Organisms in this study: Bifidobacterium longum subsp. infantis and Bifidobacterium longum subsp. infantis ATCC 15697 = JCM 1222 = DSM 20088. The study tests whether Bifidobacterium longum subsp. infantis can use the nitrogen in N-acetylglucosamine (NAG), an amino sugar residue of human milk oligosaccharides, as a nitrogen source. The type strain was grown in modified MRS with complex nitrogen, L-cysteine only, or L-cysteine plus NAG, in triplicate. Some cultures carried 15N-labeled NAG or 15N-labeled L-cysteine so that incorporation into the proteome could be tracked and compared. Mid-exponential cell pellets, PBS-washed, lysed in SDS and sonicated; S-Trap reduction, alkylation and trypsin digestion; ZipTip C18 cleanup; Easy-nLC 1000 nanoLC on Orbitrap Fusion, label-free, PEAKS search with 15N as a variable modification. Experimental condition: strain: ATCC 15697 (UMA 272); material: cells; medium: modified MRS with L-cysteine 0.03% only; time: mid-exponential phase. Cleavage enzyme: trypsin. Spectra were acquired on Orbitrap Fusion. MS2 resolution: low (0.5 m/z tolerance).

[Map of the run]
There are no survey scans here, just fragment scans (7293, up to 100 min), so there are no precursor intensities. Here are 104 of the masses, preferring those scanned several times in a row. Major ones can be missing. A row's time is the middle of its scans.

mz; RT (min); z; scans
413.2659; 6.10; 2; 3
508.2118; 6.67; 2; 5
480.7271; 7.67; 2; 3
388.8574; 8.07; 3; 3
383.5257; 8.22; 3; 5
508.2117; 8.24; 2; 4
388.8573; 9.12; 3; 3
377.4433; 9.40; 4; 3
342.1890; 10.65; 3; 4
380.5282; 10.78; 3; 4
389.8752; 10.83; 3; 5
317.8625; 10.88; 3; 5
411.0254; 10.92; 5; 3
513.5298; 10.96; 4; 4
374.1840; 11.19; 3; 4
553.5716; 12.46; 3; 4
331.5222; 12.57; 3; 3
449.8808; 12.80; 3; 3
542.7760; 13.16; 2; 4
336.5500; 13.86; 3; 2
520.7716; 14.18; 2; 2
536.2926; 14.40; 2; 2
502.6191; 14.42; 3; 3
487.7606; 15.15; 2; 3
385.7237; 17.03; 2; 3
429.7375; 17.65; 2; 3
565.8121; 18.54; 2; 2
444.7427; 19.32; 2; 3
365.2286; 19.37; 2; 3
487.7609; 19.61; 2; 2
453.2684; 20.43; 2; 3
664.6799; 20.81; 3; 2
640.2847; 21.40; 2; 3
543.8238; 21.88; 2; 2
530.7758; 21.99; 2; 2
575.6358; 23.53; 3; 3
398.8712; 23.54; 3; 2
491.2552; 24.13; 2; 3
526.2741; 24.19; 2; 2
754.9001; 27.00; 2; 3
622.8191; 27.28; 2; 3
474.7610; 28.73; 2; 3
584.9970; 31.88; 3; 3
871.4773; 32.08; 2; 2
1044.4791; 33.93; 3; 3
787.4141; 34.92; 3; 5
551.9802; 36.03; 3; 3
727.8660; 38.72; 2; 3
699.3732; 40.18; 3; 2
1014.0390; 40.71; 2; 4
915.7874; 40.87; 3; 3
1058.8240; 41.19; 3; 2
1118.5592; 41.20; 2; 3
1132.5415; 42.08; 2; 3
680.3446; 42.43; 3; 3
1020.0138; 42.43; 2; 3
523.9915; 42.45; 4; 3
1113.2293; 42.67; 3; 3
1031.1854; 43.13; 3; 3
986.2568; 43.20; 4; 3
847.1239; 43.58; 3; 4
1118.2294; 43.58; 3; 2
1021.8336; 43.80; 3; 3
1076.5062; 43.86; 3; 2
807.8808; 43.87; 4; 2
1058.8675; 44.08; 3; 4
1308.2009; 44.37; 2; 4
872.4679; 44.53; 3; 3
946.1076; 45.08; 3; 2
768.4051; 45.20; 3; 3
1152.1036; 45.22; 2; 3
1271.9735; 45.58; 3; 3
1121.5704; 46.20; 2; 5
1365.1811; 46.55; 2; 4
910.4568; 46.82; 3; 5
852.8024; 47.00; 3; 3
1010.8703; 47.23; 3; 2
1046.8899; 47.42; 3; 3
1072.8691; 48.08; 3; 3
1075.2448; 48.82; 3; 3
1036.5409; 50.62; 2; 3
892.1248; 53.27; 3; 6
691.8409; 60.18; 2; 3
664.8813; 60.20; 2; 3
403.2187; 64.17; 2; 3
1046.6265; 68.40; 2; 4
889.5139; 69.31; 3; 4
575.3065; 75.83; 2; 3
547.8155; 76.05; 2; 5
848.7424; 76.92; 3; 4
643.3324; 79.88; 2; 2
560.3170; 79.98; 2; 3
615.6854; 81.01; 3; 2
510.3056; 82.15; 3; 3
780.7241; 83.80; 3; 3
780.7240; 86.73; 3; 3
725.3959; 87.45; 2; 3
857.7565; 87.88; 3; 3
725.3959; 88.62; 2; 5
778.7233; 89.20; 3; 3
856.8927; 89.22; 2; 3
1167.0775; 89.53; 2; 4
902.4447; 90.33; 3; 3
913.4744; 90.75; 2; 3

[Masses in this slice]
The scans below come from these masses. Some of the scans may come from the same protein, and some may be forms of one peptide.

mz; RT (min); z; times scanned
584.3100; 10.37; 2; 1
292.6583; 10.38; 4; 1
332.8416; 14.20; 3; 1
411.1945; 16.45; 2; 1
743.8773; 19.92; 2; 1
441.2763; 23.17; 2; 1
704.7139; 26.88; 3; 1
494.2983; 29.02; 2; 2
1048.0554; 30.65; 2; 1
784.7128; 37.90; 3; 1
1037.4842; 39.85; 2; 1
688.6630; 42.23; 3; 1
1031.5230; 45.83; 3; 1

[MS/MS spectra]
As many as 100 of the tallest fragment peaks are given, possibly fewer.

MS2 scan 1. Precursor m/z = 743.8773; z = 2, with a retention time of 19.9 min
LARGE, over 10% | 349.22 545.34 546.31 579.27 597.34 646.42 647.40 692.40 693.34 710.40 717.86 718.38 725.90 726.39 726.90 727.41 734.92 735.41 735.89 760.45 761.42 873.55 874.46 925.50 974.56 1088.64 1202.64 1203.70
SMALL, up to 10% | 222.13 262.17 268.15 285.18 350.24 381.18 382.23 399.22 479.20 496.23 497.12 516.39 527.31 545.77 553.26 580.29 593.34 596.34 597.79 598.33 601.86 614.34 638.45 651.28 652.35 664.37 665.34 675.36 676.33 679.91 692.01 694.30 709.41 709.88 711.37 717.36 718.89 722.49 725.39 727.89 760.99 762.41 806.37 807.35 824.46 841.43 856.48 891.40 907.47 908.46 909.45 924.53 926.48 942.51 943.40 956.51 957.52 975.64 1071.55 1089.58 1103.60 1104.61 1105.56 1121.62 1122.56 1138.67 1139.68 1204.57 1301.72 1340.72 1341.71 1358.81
Annotation: 734.92 (precursor-H2O^2) | 760.45 (y7) | 545.34 (y5) | 873.55 (y8) | 925.50 (b9-NH3) | 646.42 (y6) | 597.34 (b6-NH3) | 974.56 (y9) | 1202.64 (y11) | 349.22 (y3) | 1088.64 (y10) | 874.46 (y8 13C) | 710.40 (b7-NH3) | 1203.70 (y11 13C) | 647.40 (y6 13C) | 926.48 (b9-NH3 13C) | 496.23 (b5-NH3) | 975.64 (y9 13C) | 285.18 (b3) | 942.51 (b9) | 924.53 (b9-H2O) | 1089.58 (y10 13C) | 709.41 (b7-H2O) | 824.46 (b8-NH3) | 1138.67 (b11) | 527.31 (y5-H2O) | 381.18 (b4-H2O) | 1121.62 (b11-NH3) | 841.43 (b8) | 399.22 (b4) | 262.17 (y2) | 596.34 (b6-H2O) | 614.34 (b6) | 1139.68 (b11 13C) | 497.12 (b5-NH3 13C) | 943.40 (b9 13C) | 601.86 (y11^2) | 1071.55 (y10-NH3) | 1358.81 (y13) | 679.91 (y13^2) | 711.37 (b7-NH3 13C) | 1301.72 (y12) | 956.51 (y9-H2O) | 350.24 (y3 13C) | 856.48 (y8-NH3) | 268.15 (b3-NH3) | 1122.56 (b11-NH3 13C)
First choice: QGVNNTINTPVSDK (prob. 99%)

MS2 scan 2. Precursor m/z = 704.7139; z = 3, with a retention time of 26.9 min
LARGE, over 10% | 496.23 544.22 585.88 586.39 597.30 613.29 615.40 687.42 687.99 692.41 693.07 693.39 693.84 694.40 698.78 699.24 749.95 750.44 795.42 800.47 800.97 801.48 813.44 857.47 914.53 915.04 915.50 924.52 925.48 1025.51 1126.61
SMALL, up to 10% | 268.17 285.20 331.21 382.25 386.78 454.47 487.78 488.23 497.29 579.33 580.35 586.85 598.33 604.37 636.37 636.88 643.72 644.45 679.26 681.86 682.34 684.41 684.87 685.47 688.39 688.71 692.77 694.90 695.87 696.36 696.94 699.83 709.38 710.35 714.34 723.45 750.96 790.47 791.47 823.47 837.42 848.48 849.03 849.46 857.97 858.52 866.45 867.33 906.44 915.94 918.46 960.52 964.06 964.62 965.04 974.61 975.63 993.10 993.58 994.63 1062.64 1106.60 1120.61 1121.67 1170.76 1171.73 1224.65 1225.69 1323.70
Annotation: 693.84 (y13^2) | 698.78 (precursor-H2O^3) | 800.47 (y15^2) | 749.95 (y14^2) | 857.47 (y16^2) | 585.88 (y11^2) | 914.53 (y17^2 or a9) | 597.30 (b6-NH3) | 813.44 (a8) | 496.23 (b5-NH3) | 925.48 (b9-NH3) | 613.29 (b12^2) | 924.52 (b9-H2O) | 636.37 (y12^2) | 964.06 (y18^2) | 285.20 (b3) | 823.47 (b8-H2O) | 1170.76 (y11) | 598.33 (b6-NH3 13C) | 709.38 (b7-H2O) | 644.45 (y6) | 1171.73 (y11 13C) | 268.17 (b3-NH3) | 497.29 (b5-NH3 13C) | 1225.69 (b12) | 331.21 (y3)
First choice: QGVNNTINTPVSDKELAALK (prob. 99%)

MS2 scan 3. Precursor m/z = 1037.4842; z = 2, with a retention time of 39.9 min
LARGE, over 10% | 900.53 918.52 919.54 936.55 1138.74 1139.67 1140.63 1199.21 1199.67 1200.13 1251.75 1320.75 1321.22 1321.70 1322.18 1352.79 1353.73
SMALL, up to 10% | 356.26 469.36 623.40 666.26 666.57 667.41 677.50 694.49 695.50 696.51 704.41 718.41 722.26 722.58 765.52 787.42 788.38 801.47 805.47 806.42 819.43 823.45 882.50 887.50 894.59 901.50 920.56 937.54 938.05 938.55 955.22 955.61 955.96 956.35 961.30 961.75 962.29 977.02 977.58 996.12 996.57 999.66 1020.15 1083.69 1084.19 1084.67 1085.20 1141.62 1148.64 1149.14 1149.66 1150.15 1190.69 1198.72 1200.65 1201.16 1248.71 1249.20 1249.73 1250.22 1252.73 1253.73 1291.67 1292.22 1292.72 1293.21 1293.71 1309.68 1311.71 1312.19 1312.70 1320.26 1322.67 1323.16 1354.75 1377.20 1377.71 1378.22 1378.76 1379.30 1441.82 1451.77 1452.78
Annotation: 1138.74 (y9) | 1139.67 (y9 13C) | 918.52 (b9-H2O) | 1352.79 (y11) | 1251.75 (y10) | 936.55 (b9) | 1353.73 (y11 13C) | 919.54 (b9-H2O 13C) | 937.54 (b9 13C) | 1252.73 (y10 13C) | 704.41 (b7-H2O) | 805.47 (b8-H2O) | 765.52 (y6) | 823.45 (b8) | 666.57 (y5) | 894.59 (y7) | 1451.77 (y12) | 1452.78 (y12 13C) | 667.41 (y5 13C) | 806.42 (b8-H2O 13C)
First choice: TVTC[+45.9877]GDVTLPFEVNDYVR (prob. 90%)

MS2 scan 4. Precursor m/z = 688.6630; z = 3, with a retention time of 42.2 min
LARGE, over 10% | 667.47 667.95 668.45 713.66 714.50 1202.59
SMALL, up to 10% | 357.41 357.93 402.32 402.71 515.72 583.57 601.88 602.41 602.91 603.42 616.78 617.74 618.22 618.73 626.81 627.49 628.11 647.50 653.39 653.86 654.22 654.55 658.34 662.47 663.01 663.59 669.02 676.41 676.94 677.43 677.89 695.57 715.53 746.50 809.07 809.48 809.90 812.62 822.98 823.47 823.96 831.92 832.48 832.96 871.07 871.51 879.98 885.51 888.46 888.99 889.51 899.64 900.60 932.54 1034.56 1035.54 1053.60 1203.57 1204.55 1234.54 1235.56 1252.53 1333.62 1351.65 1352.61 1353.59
Annotation: 713.66 (y6) | 714.50 (y6 13C) | 667.47 (b12-H2O^2) | 676.41 (b12^2) | 357.41 (y6^2) | 1351.65 (b12) | 617.74 (b11-H2O^2) | 626.81 (b11^2) | 1234.54 (b11-H2O) | 1352.61 (b12 13C) | 899.64 (y8) | 1034.56 (b9) | 1235.56 (b11-H2O 13C) | 900.60 (y8 13C) | 1035.54 (b9 13C)
First choice: DFHGISDIC[+45.9877]MSVPTLLNR (prob. 90%)

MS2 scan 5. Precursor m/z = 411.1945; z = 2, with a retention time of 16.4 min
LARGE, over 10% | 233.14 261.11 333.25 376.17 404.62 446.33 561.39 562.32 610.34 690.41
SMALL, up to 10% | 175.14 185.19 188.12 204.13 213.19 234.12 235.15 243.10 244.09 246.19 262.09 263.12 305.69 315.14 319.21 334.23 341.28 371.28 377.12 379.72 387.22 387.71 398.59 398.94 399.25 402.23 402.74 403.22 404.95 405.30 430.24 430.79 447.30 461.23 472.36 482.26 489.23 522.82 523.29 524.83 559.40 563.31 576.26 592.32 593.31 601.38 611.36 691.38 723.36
Annotation: 561.39 (y5) | 261.11 (b2) | 690.41 (y6) | 562.32 (y5 13C) | 233.14 (a2) | 333.25 (y3) | 446.33 (y4) | 376.17 (b3) | 691.38 (y6 13C) | 402.23 (precursor-H2O^2) | 489.23 (b4) | 461.23 (a4) | 246.19 (y2) | 315.14 (y3-H2O) | 447.30 (y4 13C) | 243.10 (b2-H2O) | 377.12 (b3 13C)
First choice: MEDLSAR (prob. 99%)

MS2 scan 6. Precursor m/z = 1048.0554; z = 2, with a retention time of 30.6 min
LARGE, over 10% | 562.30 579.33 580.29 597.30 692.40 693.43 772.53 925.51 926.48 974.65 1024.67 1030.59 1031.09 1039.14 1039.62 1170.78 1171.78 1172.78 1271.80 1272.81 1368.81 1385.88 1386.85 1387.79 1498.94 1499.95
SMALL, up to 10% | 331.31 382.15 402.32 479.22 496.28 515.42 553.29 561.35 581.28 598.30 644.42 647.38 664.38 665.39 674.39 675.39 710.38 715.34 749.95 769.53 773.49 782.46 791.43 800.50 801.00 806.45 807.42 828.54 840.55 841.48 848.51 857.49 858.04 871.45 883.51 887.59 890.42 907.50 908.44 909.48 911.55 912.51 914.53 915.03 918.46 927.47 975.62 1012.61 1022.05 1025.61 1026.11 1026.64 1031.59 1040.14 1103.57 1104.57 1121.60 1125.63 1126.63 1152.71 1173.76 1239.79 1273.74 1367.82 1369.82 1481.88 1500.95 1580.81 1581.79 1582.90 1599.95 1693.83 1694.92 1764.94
Relative to scan 2, this peptide measures about 17.02 Da lighter. Shared peaks include that scan's y3, y6, y11 and y15^2.
Annotation: 1170.78 (y11) | 1385.88 (y13) | 1171.78 (y11 13C) | 579.33 (b6-H2O) | 1386.85 (y13 13C) | 925.51 (b9) | 1271.80 (y12) | 597.30 (b6) | 692.40 (b7-H2O) | 1272.81 (y12 13C) | 974.65 (y9) | 772.53 (y7) | 1368.81 (y13-NH3) | 1498.94 (y14) | 1499.95 (y14 13C) | 926.48 (b9 13C) | 1039.14 (precursor-H2O^2) | 908.44 (b9-NH3) | 644.42 (y6) | 975.62 (y9 13C) | 1581.79 (b15 13C) | 598.30 (b6 13C) | 1367.82 (y13-H2O) | 1369.82 (y13-NH3 13C) | 800.50 (y15^2) | 1580.81 (b15) | 496.28 (b5) | 710.38 (b7) | 479.22 (b5-NH3) | 515.42 (y5) | 909.48 (b9-NH3 13C) | 887.59 (y8) | 807.42 (b8-NH3) | 773.49 (y7 13C) | 1104.57 (b11-NH3) | 1152.71 (y11-H2O) | 914.53 (y17^2) | 907.50 (b9-H2O) | 1693.83 (b16) | 1103.57 (b11-H2O) | 402.32 (y4) | 331.31 (y3) | 1599.95 (y15) | 1694.92 (b16 13C) | 1764.94 (b17) | 1481.88 (y14-NH3) | 806.45 (b8-H2O) | 382.15 (b4) | 1121.60 (b11)
First choice: (pyro)-QGVNNTINTPVSDKELAALK (prob. 99%)

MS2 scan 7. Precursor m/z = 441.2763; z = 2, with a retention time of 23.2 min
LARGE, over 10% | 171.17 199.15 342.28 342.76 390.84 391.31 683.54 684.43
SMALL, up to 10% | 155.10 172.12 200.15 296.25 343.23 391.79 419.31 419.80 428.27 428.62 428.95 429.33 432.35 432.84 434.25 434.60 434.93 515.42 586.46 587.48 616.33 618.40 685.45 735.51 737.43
Annotation: 683.54 (y7) | 342.28 (y7^2) | 684.43 (y7 13C) | 390.84 (y8^2) | 199.15 (b2) | 171.17 (a2) | 432.35 (precursor-H2O^2) | 586.46 (y6) | 735.51 (b8) | 587.48 (y6 13C)
First choice: TPPAAALLK (prob. 99%)

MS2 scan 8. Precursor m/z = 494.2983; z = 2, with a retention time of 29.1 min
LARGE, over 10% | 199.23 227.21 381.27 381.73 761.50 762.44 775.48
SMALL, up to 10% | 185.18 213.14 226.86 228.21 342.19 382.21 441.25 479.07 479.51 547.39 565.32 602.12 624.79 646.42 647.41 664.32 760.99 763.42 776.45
Annotation: 761.50 (y7) | 381.27 (y7^2) | 762.44 (y7 13C) | 227.21 (b2) | 199.23 (a2) | 547.39 (y5-H2O) | 646.42 (y6-H2O)
First choice: ILPVSSMLK (prob. 90%)

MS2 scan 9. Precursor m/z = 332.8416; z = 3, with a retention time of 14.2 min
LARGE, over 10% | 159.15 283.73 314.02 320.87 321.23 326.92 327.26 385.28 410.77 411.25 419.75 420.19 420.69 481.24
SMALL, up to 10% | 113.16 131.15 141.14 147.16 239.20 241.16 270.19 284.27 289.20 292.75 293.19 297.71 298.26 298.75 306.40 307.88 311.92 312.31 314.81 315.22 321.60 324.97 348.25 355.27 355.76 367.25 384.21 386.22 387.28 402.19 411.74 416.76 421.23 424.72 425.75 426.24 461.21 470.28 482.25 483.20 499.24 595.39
Annotation: 419.75 (y7^2) | 327.26 (precursor-H2O^3) | 385.28 (y3) | 481.24 (b5-H2O or y4-NH3) | 314.02 (y8^3) | 159.15 (b2) | 131.15 (a2) | 386.22 (y3 13C) | 355.27 (y6^2) | 284.27 (y2) | 384.21 (b4-H2O) | 367.25 (y3-H2O) | 499.24 (b5) | 425.75 (b8^2) | 470.28 (y8^2)
First choice: GTENPLTHK (prob. 99%)

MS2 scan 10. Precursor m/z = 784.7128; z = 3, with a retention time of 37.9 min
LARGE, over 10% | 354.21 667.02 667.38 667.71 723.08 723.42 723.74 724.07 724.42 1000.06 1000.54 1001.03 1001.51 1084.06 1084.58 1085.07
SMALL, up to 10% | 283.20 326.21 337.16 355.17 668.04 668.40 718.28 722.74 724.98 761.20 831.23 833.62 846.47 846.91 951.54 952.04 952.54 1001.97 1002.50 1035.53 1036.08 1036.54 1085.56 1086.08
Annotation: 723.42 (y21^3) | 1000.06 (y19^2) | 1084.06 (y21^2) | 667.38 (y19^3) | 354.21 (b4) | 337.16 (b4-NH3) | 1035.53 (y20^2) | 326.21 (a4) | 951.54 (y18^2) | 355.17 (b4 13C)
First choice: ANPAPPLGPALGSHGVNIMDFC[+45.9877]K (prob. 90%)

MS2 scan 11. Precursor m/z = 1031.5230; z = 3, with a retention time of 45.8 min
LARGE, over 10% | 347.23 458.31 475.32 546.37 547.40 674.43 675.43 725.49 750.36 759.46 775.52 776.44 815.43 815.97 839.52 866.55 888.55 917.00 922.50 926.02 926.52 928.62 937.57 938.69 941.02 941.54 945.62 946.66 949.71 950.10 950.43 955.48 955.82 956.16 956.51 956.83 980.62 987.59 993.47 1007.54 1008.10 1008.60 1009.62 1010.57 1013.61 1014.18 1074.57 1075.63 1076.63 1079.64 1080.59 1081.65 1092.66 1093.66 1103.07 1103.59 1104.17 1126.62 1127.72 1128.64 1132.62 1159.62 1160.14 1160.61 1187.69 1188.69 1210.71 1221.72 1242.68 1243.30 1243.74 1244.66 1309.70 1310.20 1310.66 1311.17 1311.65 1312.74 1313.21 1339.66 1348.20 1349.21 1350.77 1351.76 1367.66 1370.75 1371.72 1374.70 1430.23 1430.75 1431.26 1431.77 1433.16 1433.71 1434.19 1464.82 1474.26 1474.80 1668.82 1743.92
Annotation: 945.62 (y9) | 1079.64 (b11) | 1242.68 (b12) | 775.52 (y7) | 1008.60 (b10) | 1309.70 (b24^2) | 1080.59 (b11 13C) | 674.43 (y6) | 946.66 (y9 13C) | 1430.23 (b26^2) | 1009.62 (b10 13C) | 1092.66 (y10) | 546.37 (y5) | 776.44 (y7 13C) | 475.32 (y4) | 1370.75 (b13) | 1350.77 (y12) | 937.57 (b9) | 1093.66 (y10 13C) | 815.43 (b15^2) | 926.02 (y16^2) | 1103.07 (b20^2) | 888.55 (y8) | 1007.54 (y17^2) | 1351.76 (y12 13C) | 1221.72 (y11) | 1159.62 (b21^2) | 1243.30 (y22^2) | 1075.63 (y10-NH3) | 347.23 (y3) | 866.55 (b8) | 1348.20 (y24^2) | 675.43 (y6 13C) | 980.62 (a10) | 1464.82 (b27-H2O^2) | 938.69 (b9 13C) | 547.40 (y5 13C) | 1371.72 (b13 13C) | 1074.57 (b19^2 or y10-H2O) | 458.31 (y4-NH3)
First choice: VALNPLEEAAAYQQMIEEFGLTQAQLSK (prob. 99%)

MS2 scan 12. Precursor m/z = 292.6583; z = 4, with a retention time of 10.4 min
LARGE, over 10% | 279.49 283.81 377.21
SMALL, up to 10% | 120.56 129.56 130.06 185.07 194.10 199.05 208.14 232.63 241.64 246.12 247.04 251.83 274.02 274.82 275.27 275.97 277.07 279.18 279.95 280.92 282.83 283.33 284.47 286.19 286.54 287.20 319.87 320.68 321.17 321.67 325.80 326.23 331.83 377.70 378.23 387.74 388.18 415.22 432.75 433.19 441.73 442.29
Annotation: 377.21 (y6^2) | 320.68 (y5^2) | 286.19 (b2) | 441.73 (y7^2) | 246.12 (y2)
First choice: REEIHQEVK (prob. 98%)

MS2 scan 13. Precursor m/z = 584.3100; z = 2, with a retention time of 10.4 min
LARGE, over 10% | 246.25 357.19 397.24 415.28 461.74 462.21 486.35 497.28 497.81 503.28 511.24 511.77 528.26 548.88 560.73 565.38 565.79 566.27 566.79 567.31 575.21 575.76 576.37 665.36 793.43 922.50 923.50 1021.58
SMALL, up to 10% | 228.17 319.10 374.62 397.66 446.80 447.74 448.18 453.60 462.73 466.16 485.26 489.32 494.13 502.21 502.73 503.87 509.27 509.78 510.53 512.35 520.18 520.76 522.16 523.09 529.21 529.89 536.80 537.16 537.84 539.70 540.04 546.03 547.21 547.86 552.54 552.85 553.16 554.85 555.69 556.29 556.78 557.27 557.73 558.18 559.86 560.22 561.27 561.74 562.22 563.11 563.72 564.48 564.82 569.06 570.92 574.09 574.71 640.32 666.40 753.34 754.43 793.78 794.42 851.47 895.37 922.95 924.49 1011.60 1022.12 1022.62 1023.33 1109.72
Annotation: 461.74 (b7^2) | 511.24 (b8^2 or b4-NH3) | 922.50 (b7) | 665.36 (b5) | 575.21 (precursor-H2O^2) | 793.43 (b6) | 1021.58 (b8) | 246.25 (y2) | 357.19 (y3-H2O) | 528.26 (b4) | 415.28 (b3) | 503.28 (y4) | 397.24 (b3-H2O) | 486.35 (y4-NH3) | 640.32 (y5) | 666.40 (b5 13C) | 753.34 (y6) | 485.26 (y4-H2O) | 228.17 (y2-H2O) | 529.21 (b4 13C) | 1011.60 (y8)
First choice: REEIHQEVK (prob. 99%)

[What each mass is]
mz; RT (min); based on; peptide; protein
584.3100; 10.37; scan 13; REEIHQEVK; ldh2
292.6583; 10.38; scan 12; REEIHQEVK; ldh2
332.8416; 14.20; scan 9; GTENPLTHK; rplK
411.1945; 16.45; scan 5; MEDLSAR; rplK
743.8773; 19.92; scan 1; QGVNNTINTPVSDK; ldh2
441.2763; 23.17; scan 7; TPPAAALLK; rplK
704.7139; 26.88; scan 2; QGVNNTINTPVSDKELAALK; ldh2
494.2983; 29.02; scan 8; ILPVSSMLK; ldh2
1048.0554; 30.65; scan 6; (pyro)-QGVNNTINTPVSDKELAALK; ldh2
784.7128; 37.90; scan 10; ANPAPPLGPALGSHGVNIMDFC[+45.9877]K; rplK
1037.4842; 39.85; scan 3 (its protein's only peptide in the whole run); TVTC[+45.9877]GDVTLPFEVNDYVR; leuD (rests on one peptide)
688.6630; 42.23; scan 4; DFHGISDIC[+45.9877]MSVPTLLNR; ldh2
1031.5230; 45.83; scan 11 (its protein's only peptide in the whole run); VALNPLEEAAAYQQMIEEFGLTQAQLSK; ParB-like partition protein (B7GPF1) (rests on one peptide)

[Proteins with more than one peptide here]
- Scans 1, 2, 4, 6, 8, 12 and 13: 5 peptides of L-lactate dehydrogenase 2 (ldh2, P0CW93). These scans cover residues 216-224 and 259-305 of its 320 residues.
- Scans 5, 7, 9 and 10: 4 peptides of Large ribosomal subunit protein uL11 (rplK, B7GNJ6). These scans cover residues 20-42, 74-82, 90-98 and 115-121 of its 143 residues.